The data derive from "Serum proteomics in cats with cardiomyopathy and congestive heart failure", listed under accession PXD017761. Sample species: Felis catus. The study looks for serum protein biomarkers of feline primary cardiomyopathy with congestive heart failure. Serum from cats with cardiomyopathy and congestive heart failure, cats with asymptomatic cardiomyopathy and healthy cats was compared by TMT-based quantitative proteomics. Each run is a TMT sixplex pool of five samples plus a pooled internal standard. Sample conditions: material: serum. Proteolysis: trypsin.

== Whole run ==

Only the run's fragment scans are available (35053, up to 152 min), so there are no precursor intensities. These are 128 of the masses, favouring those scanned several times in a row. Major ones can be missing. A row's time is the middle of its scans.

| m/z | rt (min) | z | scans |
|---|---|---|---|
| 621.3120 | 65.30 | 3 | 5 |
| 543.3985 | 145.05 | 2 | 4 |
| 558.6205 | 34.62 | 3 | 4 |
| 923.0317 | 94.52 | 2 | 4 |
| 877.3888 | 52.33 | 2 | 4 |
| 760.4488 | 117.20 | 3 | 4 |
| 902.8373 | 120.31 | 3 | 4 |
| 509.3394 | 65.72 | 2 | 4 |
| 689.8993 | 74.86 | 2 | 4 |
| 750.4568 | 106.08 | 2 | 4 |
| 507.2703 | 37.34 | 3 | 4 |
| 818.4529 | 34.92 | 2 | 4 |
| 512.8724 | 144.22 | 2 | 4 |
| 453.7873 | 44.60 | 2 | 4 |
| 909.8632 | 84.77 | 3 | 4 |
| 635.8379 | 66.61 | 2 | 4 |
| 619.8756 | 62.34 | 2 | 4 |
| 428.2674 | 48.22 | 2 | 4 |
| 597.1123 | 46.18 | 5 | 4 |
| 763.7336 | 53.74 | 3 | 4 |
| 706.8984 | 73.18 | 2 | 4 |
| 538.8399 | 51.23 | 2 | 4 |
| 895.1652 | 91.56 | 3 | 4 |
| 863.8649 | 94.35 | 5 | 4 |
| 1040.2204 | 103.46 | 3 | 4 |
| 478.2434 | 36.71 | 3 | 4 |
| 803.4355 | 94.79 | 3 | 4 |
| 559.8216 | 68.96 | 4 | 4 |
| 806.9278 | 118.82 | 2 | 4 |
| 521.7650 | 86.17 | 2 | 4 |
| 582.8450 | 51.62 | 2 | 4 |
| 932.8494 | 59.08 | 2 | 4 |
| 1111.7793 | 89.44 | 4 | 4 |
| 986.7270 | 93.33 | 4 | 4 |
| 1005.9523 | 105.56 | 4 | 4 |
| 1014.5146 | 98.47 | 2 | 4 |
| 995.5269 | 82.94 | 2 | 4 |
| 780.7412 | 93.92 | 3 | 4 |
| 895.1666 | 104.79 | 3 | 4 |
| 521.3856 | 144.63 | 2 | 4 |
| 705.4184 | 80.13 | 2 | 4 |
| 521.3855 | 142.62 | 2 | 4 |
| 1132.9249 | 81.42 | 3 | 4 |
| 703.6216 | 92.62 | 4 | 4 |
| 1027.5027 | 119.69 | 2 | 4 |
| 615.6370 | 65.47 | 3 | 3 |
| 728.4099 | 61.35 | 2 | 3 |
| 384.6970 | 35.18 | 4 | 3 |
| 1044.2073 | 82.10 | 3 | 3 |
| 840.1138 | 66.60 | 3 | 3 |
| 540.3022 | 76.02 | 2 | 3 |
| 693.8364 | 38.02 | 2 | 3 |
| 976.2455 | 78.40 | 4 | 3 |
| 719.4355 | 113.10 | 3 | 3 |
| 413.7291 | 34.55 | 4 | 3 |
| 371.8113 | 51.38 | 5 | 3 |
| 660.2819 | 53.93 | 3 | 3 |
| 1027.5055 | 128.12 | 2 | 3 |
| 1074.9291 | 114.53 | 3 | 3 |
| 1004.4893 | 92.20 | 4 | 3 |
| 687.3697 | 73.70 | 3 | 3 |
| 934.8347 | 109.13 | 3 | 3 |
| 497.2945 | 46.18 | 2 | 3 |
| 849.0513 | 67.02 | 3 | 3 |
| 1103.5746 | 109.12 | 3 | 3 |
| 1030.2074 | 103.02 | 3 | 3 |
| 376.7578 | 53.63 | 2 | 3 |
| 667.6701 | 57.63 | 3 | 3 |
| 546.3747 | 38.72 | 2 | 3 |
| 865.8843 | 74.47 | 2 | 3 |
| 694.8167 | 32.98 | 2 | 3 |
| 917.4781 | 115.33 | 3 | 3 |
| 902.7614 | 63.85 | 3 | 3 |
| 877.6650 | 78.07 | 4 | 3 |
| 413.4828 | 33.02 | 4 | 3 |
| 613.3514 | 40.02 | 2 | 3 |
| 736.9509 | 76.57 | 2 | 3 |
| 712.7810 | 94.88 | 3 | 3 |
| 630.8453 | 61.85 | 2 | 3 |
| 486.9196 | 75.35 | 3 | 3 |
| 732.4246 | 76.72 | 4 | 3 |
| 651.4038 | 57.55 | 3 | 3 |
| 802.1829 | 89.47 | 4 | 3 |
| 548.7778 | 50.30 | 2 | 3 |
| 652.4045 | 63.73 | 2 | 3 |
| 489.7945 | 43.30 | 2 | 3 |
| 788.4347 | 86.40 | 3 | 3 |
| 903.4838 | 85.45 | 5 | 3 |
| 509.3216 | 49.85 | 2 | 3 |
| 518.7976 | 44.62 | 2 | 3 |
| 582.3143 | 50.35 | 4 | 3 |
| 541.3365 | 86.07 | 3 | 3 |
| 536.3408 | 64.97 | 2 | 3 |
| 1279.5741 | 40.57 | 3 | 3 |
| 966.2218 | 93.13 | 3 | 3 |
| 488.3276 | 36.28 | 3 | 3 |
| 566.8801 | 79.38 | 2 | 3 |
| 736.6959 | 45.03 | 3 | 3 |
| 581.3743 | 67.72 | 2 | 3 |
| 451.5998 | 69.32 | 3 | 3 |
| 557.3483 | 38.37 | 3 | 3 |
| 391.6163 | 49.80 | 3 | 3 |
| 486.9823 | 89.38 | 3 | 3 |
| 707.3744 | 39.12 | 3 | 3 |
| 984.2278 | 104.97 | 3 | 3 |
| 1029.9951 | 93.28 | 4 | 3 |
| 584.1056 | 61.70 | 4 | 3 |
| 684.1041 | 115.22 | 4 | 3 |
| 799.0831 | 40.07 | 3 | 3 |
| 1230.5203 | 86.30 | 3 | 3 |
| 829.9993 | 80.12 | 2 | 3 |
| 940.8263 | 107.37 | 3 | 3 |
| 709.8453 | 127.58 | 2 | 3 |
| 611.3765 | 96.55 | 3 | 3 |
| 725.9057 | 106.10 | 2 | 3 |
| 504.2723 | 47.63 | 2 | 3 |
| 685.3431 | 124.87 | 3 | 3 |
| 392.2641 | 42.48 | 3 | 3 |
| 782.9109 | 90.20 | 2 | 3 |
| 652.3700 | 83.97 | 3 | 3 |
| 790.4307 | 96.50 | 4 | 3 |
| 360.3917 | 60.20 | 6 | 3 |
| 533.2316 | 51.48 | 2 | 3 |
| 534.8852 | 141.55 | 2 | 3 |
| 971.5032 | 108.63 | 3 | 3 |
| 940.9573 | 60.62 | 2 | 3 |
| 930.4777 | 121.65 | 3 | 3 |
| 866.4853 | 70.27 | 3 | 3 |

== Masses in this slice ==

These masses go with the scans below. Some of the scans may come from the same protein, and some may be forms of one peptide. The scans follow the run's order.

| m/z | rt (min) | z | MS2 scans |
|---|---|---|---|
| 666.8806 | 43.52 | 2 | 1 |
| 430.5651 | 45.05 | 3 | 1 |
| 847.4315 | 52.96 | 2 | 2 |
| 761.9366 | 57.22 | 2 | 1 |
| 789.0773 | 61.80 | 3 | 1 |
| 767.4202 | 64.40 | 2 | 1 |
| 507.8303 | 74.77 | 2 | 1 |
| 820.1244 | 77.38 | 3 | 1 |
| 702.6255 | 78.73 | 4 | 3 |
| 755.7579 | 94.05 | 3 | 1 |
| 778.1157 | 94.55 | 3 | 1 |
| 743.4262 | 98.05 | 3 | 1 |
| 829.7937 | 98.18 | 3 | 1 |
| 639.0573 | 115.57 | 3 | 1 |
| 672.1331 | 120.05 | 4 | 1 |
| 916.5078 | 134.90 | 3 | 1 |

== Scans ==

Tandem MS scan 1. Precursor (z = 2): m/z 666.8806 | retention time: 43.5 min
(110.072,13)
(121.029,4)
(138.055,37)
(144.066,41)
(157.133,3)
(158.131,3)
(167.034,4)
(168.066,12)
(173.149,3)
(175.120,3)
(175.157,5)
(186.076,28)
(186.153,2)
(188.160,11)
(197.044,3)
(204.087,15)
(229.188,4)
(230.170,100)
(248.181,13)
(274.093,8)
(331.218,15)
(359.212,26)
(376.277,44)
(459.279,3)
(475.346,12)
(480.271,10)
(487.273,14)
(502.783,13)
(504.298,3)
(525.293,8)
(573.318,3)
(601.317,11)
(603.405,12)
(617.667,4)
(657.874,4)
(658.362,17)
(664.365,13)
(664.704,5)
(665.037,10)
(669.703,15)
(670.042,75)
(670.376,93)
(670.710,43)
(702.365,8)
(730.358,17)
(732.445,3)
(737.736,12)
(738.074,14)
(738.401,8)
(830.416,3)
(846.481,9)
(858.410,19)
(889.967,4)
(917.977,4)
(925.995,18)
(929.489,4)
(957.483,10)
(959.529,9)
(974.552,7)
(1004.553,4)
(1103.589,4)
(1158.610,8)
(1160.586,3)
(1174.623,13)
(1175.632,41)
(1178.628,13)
Fragment assignments:
- intact tag, 230.170
- y1, 376.277
- b1, 359.212
- b5, 858.410
- b4, 730.358
- precursor-NH3^2, 658.362
- a1, 331.218
- b2, 487.273
- y3, 603.405
- y2, 475.346
- b3, 601.317
- b6, 957.483
- y5, 846.481
- a4, 702.365
- y6, 974.552
- precursor-H2O^2, 657.874
- a6, 929.489
- a3, 573.318
- y4, 732.445
- a5, 830.416
- a2, 459.279
Potential peptides:
* [TMT6plex]-EQNEQVK[TMT6plex] - confident, 99%
From: Vitellogenin domain-containing protein (APOB, A0ABI7X5H2)

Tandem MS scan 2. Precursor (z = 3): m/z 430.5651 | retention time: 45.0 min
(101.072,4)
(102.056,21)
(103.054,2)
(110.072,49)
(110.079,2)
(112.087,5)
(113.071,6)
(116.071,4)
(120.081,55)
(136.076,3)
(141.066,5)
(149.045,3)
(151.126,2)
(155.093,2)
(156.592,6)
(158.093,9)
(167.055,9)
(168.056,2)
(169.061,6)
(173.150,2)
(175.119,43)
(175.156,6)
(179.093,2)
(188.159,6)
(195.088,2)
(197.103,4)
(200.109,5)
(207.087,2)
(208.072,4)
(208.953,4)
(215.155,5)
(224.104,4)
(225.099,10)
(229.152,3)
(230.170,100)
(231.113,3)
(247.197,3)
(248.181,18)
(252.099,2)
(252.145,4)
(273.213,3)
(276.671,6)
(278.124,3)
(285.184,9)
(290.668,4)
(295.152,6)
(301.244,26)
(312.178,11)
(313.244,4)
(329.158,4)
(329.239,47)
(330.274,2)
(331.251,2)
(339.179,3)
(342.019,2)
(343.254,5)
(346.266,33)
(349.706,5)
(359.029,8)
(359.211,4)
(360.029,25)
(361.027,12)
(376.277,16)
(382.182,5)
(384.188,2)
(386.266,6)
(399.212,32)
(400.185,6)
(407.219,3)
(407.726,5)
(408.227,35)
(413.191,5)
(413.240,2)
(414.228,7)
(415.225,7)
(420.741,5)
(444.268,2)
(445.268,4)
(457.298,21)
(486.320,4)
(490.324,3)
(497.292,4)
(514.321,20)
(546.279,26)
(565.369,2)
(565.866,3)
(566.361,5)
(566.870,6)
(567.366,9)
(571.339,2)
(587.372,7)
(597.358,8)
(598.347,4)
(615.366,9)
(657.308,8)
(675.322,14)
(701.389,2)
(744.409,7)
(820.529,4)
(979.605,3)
Fragment assignments:
- intact tag, 230.170
- imm(F), 120.081
- imm(H), 110.072
- b1, 329.239
- y1, 175.119
- y3, 399.212
- y4, 546.279
- a1, 301.244
- imm(E), 102.056
- b2, 457.298
- b3, 514.321
- y5, 675.322
- y2, 312.178
- int(SH), 225.099
- b4, 615.366
- y1-NH3, 158.093
- y5-H2O, 657.308
- b4-H2O, 597.358
- b5, 744.409
- a4, 587.372
- y2-NH3, 295.152
- y2^2, 156.592
- imm(R-NH3), 112.087
- y3^2, 200.109
- y3-NH3, 382.182
- a3, 486.320
- y5-H2O^2, 329.158
- b3-NH3, 497.292
- int(SH-CO), 197.103
- imm(Q), 101.072
- int(SH-H2O), 207.087
Potential peptides:
* [TMT6plex]-VQGTEFSHR - confident, 99%
From: Vitellogenin domain-containing protein (APOB, A0ABI7X5H2)

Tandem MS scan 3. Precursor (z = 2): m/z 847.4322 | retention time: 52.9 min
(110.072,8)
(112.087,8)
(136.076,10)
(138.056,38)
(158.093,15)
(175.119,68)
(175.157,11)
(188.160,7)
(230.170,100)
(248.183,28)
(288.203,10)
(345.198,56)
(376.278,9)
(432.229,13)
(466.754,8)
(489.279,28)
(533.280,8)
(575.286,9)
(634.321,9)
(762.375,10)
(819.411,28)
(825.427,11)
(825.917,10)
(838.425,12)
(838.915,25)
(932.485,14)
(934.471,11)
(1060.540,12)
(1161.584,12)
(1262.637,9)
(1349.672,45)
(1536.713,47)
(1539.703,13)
Fragment assignments:
- intact tag, 230.170
- y1, 175.119
- b1, 345.198
- y13, 1349.672
- b6, 819.411
- y4, 489.279
- precursor-NH3^2, 838.915
- y1-NH3, 158.093
- b7, 932.485
- b2, 432.229
- y10, 1060.540
- precursor-H2O^2, 838.425
- y11, 1161.584
- y7, 762.375
- y2, 288.203
- b4, 634.321
- y12, 1262.637
- b3, 533.280
- imm(R-NH3), 112.087
Potential peptides:
* [TMT6plex]-DSTTGQLSGESNLR - confident, 99%
From: Vitellogenin domain-containing protein (APOB, A0ABI7X5H2)

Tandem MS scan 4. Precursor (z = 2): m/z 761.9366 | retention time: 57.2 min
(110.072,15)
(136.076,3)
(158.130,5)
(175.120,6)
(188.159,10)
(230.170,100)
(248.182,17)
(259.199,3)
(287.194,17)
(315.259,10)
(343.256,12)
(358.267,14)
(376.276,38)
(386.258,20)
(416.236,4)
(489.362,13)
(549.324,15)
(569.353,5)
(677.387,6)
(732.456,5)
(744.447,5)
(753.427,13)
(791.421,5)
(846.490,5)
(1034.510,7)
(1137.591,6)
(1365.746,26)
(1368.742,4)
Fragment assignments:
- intact tag, 230.170
- y1, 376.276
- b2, 386.258
- b1, 287.194
- b3, 549.324
- a2, 358.267
- precursor-NH3^2, 753.427
- y2, 489.362
- b7, 1034.510
- b4, 677.387
- y7, 1137.591
- y5, 846.490
- y4, 732.456
- b5, 791.421
- a1, 259.199
- imm(Y), 136.076
Potential peptides:
* [TMT6plex]-GVYQNNEIK[TMT6plex] - confident, 99%
From: Vitellogenin domain-containing protein (APOB, A0ABI7X5H2)

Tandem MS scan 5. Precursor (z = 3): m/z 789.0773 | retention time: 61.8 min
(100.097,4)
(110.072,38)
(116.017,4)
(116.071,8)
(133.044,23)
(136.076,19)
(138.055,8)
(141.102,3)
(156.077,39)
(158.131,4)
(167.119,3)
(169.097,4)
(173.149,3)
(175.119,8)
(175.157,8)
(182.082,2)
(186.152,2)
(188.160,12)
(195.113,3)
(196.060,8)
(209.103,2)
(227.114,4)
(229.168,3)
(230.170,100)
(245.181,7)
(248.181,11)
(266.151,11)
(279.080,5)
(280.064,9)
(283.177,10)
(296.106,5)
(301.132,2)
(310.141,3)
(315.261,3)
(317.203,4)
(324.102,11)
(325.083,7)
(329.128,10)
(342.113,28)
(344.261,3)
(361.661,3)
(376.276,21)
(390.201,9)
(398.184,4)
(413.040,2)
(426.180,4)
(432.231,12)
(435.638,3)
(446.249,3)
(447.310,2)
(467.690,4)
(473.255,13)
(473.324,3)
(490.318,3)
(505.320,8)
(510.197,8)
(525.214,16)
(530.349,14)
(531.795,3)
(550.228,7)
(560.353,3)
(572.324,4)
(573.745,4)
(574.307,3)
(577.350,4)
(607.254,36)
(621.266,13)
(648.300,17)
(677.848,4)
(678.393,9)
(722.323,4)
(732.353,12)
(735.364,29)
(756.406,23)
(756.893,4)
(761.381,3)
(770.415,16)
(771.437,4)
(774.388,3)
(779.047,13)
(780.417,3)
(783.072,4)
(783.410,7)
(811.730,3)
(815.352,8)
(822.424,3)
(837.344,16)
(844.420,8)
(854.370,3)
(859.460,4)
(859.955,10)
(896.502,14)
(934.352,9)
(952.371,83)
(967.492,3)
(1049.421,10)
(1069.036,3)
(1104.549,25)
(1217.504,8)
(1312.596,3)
Fragment assignments:
- intact tag, 230.170
- b9^2, 735.364
- y1, 376.276
- imm(Y), 136.076
- b4, 648.300
- y6, 896.502
- b2, 432.231
- y4, 678.393
- b11^2, 844.420
- precursor-NH3^3, 783.410
- y11^2, 859.460
- b1, 317.203
- precursor-H2O^3, 783.072
- y3, 577.350
- b8^2, 677.848
- y13^2, 967.492
- b6^2, 531.795
- y2, 490.318
Potential peptides:
* [TMT6plex]-SDTDGK[TMT6plex]YEDFATSNK[TMT6plex] - confident, 99%
From: Vitellogenin domain-containing protein (APOB, A0ABI7X5H2)

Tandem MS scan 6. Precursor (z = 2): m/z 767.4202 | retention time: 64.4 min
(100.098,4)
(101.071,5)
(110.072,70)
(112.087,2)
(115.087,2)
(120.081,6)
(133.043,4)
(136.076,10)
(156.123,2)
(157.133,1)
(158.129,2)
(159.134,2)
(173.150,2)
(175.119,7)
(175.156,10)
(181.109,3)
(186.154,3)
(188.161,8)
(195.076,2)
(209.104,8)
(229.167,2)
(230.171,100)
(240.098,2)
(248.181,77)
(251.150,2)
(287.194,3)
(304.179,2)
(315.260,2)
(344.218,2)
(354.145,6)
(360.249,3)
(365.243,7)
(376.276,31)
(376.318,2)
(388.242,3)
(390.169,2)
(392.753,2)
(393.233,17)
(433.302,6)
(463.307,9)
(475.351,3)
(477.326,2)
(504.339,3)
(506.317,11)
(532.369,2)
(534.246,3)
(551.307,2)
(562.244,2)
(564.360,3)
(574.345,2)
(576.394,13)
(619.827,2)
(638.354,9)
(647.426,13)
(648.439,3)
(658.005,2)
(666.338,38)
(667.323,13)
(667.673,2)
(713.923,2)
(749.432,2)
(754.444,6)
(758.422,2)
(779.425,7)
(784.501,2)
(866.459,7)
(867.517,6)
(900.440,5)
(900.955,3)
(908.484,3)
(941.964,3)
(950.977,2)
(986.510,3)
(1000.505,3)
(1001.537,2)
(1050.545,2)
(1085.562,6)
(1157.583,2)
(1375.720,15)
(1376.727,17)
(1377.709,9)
Fragment assignments:
- intact tag, 230.171
- b4, 666.338
- y1, 376.276
- imm(Y), 136.076
- b5, 779.425
- b6, 866.459
- y4, 754.444
- y5, 867.517
- imm(Q), 101.071
- a2, 360.249
- b2, 388.242
- b1, 287.194
- y2, 504.339
- b8, 1157.583
- b3, 551.307
- precursor-NH3^2, 758.422
Potential peptides:
* [TMT6plex]-GTYDLSYQK[TMT6plex] via the M+1 peak - confident, 99%
From: Vitellogenin domain-containing protein (APOB, A0ABI7X5H2)

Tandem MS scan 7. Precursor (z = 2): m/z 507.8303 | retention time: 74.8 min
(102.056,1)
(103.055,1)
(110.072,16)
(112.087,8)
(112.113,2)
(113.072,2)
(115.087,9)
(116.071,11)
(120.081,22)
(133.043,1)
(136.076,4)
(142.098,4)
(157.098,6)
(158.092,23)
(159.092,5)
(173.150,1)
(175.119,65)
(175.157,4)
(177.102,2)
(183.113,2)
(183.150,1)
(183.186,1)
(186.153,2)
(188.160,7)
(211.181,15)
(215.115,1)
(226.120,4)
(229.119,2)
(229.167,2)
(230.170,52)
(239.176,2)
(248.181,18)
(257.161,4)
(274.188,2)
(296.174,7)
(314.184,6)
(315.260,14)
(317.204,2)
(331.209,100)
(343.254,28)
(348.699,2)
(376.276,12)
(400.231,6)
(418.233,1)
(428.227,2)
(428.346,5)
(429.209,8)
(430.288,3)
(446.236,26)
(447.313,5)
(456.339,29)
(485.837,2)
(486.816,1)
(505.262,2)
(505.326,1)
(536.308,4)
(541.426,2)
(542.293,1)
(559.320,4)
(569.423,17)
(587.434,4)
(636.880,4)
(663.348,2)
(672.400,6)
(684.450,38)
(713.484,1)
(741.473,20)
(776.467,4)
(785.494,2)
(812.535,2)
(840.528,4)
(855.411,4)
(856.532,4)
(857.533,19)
Fragment assignments:
- y3, 331.209
- y1, 175.119
- intact tag, 230.170
- b4, 684.450
- b2, 456.339
- b1, 343.254
- y4, 446.236
- y1-NH3, 158.092
- b5, 741.473
- b3, 569.423
- a1, 315.260
- imm(R-NH3), 112.087
- y4-NH3, 429.209
- y6, 672.400
- int(GV), 157.098
- y3-NH3, 314.184
- a2, 428.346
- y2-NH3, 257.161
- y5, 559.320
- y4-H2O, 428.227
- int(LN[Deamidated]), 229.119
- y2, 274.188
- a3, 541.426
- y5-NH3, 542.293
Potential peptides:
* [TMT6plex]-LLLN[Deamidated]GVR - confident, 99%
From: Vitellogenin domain-containing protein (APOB, A0ABI7X5H2)

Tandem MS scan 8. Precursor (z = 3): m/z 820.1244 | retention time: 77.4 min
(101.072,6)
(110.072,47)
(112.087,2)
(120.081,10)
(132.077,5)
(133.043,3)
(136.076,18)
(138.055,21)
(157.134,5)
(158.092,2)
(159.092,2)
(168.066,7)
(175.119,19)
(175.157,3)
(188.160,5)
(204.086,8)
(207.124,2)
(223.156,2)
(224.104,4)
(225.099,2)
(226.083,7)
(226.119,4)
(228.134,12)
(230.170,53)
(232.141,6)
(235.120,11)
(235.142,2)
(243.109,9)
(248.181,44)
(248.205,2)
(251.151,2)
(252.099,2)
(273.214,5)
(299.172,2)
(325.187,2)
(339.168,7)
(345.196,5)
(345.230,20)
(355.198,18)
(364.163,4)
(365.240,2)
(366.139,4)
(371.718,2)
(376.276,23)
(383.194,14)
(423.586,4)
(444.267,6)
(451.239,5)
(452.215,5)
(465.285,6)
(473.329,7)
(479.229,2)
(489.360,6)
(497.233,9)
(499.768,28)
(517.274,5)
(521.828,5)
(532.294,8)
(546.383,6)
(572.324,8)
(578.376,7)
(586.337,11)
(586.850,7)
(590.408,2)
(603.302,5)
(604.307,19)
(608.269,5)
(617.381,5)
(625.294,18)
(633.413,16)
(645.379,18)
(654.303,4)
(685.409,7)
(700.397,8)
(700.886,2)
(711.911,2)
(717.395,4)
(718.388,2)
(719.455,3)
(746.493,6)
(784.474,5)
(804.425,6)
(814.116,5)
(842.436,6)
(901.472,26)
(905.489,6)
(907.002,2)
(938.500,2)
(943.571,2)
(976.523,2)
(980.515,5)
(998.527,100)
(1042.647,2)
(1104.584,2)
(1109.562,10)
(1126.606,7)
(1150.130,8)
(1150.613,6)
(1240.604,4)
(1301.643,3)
Fragment assignments:
- y16-NH3^2, 998.527
- intact tag, 230.170
- imm(H), 110.072
- y1, 376.276
- b5, 645.379
- imm(Y), 136.076
- int(GSLP), 355.198
- y4, 633.413
- b4, 532.294
- b7, 905.489
- y5, 746.493
- y2, 489.360
- y3, 546.383
- imm(Q), 101.072
- a5, 617.381
- a1, 273.214
- precursor-NH3^3, 814.116
- b9, 1104.584
- b8, 976.523
- y14^2, 907.002
- y5-NH3^2, 365.240
Potential peptides:
* [TMT6plex]-ASGSLPYAQNLQDHLSGLK[TMT6plex] via the M+1 peak - confident, 98%
From: Vitellogenin domain-containing protein (APOB, A0ABI7X5H2)

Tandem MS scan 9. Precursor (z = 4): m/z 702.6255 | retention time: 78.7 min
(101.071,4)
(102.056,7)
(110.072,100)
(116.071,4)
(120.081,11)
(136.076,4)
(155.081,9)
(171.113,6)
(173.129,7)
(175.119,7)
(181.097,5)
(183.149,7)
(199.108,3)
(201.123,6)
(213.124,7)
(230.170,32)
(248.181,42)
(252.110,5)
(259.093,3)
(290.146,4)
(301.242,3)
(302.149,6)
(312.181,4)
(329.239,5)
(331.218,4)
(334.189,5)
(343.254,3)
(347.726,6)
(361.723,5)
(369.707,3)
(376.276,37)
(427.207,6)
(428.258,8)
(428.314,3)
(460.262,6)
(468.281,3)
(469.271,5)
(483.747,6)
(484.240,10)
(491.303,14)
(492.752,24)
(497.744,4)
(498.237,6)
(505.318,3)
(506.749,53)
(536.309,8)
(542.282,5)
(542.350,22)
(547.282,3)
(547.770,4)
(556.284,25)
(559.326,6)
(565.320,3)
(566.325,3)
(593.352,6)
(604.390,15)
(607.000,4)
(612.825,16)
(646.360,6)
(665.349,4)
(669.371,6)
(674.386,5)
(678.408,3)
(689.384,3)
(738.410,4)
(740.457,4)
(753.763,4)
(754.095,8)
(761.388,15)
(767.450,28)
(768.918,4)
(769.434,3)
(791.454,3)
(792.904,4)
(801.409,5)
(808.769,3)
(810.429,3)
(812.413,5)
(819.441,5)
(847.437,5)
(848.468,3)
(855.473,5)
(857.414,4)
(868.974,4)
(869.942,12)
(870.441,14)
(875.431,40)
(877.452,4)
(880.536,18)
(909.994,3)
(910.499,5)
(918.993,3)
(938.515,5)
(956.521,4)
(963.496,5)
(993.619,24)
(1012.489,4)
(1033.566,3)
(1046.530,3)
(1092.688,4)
Fragment assignments: none made
Potential peptides: no confident match

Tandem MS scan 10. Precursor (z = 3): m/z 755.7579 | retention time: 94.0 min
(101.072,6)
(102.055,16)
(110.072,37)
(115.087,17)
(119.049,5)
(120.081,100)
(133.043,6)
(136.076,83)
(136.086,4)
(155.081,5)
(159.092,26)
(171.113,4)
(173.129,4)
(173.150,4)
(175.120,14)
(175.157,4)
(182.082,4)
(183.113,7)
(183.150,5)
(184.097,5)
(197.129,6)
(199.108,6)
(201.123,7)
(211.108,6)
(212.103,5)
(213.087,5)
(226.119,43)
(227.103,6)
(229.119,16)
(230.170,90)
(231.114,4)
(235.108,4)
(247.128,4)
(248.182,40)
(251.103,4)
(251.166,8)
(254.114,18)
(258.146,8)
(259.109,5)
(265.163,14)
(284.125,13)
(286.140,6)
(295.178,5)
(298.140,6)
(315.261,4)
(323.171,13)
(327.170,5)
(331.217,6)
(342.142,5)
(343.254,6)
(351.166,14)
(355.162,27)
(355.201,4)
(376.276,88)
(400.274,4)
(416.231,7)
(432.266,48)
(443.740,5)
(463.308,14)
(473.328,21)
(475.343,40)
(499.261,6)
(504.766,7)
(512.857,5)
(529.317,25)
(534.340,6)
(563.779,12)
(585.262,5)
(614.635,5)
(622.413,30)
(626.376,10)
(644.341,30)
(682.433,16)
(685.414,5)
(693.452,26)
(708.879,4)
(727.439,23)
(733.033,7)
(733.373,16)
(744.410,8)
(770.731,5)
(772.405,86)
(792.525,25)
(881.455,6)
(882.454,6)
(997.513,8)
Fragment assignments:
- imm(F), 120.081
- intact tag, 230.170
- y1, 376.276
- b5, 772.405
- y2, 475.343
- b4, 644.341
- y3, 622.413
- int(PQE), 355.162
- y4, 693.452
- b3, 529.317
- y5, 792.525
- imm(E), 102.055
- b7, 997.513
- a5, 744.410
- b2, 416.231
- imm(Q), 101.072
Potential peptides:
* [TMT6plex]-DAIDQPQEFTVVAFVK[TMT6plex] - confident, 99%
From: Vitellogenin domain-containing protein (APOB, A0ABI7X5H2)

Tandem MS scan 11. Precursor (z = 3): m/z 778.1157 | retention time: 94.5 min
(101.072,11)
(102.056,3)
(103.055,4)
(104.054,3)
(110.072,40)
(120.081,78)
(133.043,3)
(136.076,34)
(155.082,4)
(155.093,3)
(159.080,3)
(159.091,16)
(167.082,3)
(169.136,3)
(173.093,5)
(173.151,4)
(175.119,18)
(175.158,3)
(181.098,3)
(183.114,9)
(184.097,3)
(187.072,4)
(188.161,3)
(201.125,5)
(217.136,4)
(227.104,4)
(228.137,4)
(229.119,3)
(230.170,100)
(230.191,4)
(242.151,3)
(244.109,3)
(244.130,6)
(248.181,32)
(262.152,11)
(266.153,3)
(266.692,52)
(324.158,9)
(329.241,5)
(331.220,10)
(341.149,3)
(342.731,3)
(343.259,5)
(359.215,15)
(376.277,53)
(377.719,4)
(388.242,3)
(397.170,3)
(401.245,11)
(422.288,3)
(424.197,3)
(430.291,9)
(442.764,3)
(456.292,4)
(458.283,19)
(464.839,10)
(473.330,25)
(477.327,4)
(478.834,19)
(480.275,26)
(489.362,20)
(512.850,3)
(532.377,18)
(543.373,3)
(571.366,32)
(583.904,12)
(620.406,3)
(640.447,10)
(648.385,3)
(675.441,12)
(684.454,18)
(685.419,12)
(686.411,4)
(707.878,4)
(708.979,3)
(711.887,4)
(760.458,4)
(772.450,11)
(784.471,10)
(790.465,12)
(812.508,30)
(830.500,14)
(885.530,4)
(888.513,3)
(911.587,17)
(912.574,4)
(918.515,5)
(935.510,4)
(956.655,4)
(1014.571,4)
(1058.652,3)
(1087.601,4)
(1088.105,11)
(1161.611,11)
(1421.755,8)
Fragment assignments:
- intact tag, 230.170
- imm(F), 120.081
- y2^2, 266.692
- b3, 571.366
- b5, 812.508
- y7^2, 480.275
- b2, 458.283
- y2, 532.377
- b4, 684.454
- y1, 175.119
- b6, 911.587
- b1, 359.215
- y5^2, 401.245
- y9, 1161.611
- precursor-NH3^3, 772.450
- imm(Q), 101.072
- a1, 331.220
- a2, 430.291
- y11, 1421.755
- y4-H2O, 686.411
- y6, 888.513
- b7, 1058.652
- a3, 543.373
- imm(E), 102.056
Potential peptides:
* [TMT6plex]-EVLLQVFLSDASPGDK[TMT6plex]R - confident, 99%
From: Vitellogenin domain-containing protein (APOB, A0ABI7X5H2)

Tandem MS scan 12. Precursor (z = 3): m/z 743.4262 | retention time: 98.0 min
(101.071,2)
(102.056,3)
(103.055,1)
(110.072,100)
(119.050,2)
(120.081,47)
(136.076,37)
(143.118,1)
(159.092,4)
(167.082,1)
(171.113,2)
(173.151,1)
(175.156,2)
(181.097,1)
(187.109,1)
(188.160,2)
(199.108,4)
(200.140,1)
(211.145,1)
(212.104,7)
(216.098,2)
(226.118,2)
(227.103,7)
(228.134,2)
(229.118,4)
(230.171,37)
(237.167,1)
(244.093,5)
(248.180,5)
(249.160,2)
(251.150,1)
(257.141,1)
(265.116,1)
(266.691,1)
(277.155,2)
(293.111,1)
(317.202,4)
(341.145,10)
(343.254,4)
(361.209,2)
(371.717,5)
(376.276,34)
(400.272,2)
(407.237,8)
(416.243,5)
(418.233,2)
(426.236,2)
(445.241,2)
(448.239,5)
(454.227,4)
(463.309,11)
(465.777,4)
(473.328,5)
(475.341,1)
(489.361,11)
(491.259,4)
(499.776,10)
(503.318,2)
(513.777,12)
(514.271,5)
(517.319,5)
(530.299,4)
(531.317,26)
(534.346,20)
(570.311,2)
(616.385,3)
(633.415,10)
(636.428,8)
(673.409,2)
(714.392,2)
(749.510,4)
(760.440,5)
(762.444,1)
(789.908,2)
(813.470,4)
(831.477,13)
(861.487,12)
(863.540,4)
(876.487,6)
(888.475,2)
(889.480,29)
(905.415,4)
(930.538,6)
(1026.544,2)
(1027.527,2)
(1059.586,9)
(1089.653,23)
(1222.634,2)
Fragment assignments:
- imm(H), 110.072
- imm(F), 120.081
- intact tag, 230.171
- y1, 376.276
- b6, 889.480
- b3, 531.317
- y7, 1089.653
- b7^2, 513.777
- a6, 861.487
- y2, 489.361
- int(PEN), 341.145
- y3, 636.428
- int(PN), 212.104
- int(PE), 227.103
- int(EN), 244.093
- int(PE-CO), 199.108
- int(IPEN), 454.227
- y4, 749.510
- imm(E), 102.056
- b2, 418.233
- int(EN-CO), 216.098
- b8^2, 570.311
- a3, 503.318
- b1, 361.209
- b7, 1026.544
- int(NL), 228.134
- int(GL), 171.113
- int(HI), 251.150
- int(NL-CO), 200.140
- int(LP), 211.145
- int(GL-CO), 143.118
Potential peptides:
* [TMT6plex]-MGLPNFHIPENLFLK[TMT6plex] - confident, 99%
From: Vitellogenin domain-containing protein (APOB, A0ABI7X5H2)

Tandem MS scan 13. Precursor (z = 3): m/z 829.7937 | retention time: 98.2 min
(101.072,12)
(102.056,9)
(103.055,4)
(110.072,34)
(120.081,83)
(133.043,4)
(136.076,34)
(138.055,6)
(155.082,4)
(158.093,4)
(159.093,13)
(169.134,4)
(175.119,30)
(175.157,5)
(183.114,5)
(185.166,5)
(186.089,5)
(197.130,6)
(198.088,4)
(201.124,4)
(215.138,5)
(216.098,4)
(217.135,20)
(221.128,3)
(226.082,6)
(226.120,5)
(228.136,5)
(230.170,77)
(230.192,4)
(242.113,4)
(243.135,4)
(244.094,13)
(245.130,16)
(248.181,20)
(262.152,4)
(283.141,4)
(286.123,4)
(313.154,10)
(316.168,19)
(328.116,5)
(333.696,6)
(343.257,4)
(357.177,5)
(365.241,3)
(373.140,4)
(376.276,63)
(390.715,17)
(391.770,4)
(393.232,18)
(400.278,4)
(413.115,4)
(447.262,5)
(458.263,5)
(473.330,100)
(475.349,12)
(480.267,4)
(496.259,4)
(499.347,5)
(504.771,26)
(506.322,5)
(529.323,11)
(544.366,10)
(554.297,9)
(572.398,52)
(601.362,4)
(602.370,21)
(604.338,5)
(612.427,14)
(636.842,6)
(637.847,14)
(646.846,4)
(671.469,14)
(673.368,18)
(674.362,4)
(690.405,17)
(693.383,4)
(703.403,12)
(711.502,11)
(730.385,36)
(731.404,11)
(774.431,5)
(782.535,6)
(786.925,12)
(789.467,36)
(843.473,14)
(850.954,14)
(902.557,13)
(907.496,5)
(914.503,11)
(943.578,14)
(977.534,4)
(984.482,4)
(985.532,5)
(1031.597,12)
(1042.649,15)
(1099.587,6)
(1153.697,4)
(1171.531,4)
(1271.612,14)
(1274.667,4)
Fragment assignments:
- intact tag, 230.170
- b5, 789.467
- y8, 730.385
- imm(Y), 136.076
- y1, 175.119
- b1, 393.232
- y7, 673.368
- b4, 690.405
- y9, 843.473
- b6, 902.557
- b7, 1031.597
- y10, 914.503
- int(PSGA), 313.154
- imm(E), 102.056
- y12, 1099.587
- y8-NH3^2, 357.177
- y11, 985.532
- int(SGA-H2O), 198.088
- b9, 1274.667
- b2, 480.267
- int(GPS), 242.113
- int(SGA), 216.098
- y1-NH3, 158.093
- a1, 365.241
Potential peptides:
* [TMT6plex]-YSPLVLENELNAALGPSGASVR via the M+1 peak - confident, 99%
From: Vitellogenin domain-containing protein (APOB, A0ABI7X5H2)

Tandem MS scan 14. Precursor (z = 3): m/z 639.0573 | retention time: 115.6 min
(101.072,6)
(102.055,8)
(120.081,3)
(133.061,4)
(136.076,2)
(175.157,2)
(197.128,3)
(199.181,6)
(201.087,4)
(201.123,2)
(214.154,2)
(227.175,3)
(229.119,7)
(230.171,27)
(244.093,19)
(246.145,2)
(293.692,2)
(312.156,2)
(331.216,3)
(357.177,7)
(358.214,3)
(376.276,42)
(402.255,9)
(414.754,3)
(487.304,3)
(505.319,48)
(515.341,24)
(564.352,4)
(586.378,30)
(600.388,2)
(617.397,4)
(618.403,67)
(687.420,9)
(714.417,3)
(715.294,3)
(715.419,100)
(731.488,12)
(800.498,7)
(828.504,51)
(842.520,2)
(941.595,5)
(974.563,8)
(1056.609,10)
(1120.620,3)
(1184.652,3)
Fragment assignments:
- b5, 715.419
- y3, 618.403
- b6, 828.504
- y2, 505.319
- y1, 376.276
- b4, 586.378
- intact tag, 230.171
- b3, 515.341
- int(DQ), 244.093
- y4, 731.488
- b8, 1056.609
- b2, 402.255
- a5, 687.420
- imm(E), 102.055
- int(IDQ), 357.177
- int(ID), 229.119
- imm(Q), 101.072
- int(II-CO), 199.181
- b7, 941.595
- int(AE), 201.087
- b1, 331.216
- y2-H2O, 487.304
- int(II), 227.175
- int(ID-CO), 201.123
- y3-H2O, 600.388
- y5-NH3, 842.520
Potential peptides:
* [TMT6plex]-TAIAEIIDQIIEK[TMT6plex] - confident, 99%
From: Vitellogenin domain-containing protein (APOB, A0ABI7X5H2)

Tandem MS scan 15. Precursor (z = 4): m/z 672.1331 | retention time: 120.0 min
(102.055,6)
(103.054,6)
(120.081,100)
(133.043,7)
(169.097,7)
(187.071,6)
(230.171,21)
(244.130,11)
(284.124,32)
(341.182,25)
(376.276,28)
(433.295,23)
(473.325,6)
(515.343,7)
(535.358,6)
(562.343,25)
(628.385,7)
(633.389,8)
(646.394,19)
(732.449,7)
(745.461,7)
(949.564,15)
Fragment assignments:
- imm(F), 120.081
- int(PAD), 284.124
- y1, 376.276
- y3, 562.343
- y2, 433.295
- intact tag, 230.171
- b4, 646.394
- b7, 949.564
- b5, 745.461
- b4-H2O, 628.385
- y5, 732.449
- int(AP), 169.097
- imm(E), 102.055
- int(AD), 187.071
Potential peptides:
* [TMT6plex]-TTLTVFGFAPADLFEIGLEGK[TMT6plex] via the M+1 peak - probable, 90%
From: Vitellogenin domain-containing protein (APOB, A0ABI7X5H2)

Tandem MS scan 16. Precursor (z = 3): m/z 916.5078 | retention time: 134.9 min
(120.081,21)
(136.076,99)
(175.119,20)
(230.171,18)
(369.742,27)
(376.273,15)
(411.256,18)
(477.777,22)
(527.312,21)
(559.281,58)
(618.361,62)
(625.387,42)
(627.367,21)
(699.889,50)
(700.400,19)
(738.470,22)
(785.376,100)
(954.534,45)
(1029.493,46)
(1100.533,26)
Fragment assignments:
- y7, 785.376
- imm(Y), 136.076
- y5, 559.281
- b7, 954.534
- b4, 625.387
- b5, 738.470
- y1, 175.119
- intact tag, 230.171
Potential peptides:
* [TMT6plex]-ANPLLTDVVTYLVALM[Oxidation]PEPSAER via the M+3 peak - probable, 90%
From: Vitellogenin domain-containing protein (APOB, A0ABI7X5H2)

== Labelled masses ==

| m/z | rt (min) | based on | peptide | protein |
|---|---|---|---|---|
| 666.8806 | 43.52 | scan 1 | [TMT6plex]-EQNEQVK[TMT6plex] | APOB |
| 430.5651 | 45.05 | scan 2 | [TMT6plex]-VQGTEFSHR | APOB |
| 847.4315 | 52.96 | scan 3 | [TMT6plex]-DSTTGQLSGESNLR | APOB |
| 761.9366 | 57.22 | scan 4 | [TMT6plex]-GVYQNNEIK[TMT6plex] | APOB |
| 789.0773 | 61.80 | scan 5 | [TMT6plex]-SDTDGK[TMT6plex]YEDFATSNK[TMT6plex] | APOB |
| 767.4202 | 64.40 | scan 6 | [TMT6plex]-GTYDLSYQK[TMT6plex] via the M+1 peak | APOB |
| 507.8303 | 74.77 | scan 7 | [TMT6plex]-LLLN[Deamidated]GVR | APOB |
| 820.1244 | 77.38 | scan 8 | [TMT6plex]-ASGSLPYAQNLQDHLSGLK[TMT6plex] via the M+1 peak | APOB |
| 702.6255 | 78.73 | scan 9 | no label | - |
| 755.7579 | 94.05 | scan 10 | [TMT6plex]-DAIDQPQEFTVVAFVK[TMT6plex] | APOB |
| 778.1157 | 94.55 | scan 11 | [TMT6plex]-EVLLQVFLSDASPGDK[TMT6plex]R | APOB |
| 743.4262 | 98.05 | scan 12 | [TMT6plex]-MGLPNFHIPENLFLK[TMT6plex] | APOB |
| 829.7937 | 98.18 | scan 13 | [TMT6plex]-YSPLVLENELNAALGPSGASVR via the M+1 peak | APOB |
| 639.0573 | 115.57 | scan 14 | [TMT6plex]-TAIAEIIDQIIEK[TMT6plex] | APOB |
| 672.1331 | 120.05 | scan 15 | [TMT6plex]-TTLTVFGFAPADLFEIGLEGK[TMT6plex] via the M+1 peak | APOB |
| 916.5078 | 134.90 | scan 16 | [TMT6plex]-ANPLLTDVVTYLVALM[Oxidation]PEPSAER via the M+3 peak | APOB |

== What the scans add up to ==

- Scans 1, 2, 3, 4, 5, 6, 7, 8, 10, 11, 12, 13, 14, 15 and 16: 15 peptides of Vitellogenin domain-containing protein (APOB, A0ABI7X5H2). These scans cover residues 398-420, 537-553, 579-585, 670-690, 793-799, 1236-1254, 1261-1275, 1494-1516, 1567-1581, 1657-1678, 1824-1832, 1854-1862, 2039-2054 and 2191-2203 of its 4441 residues.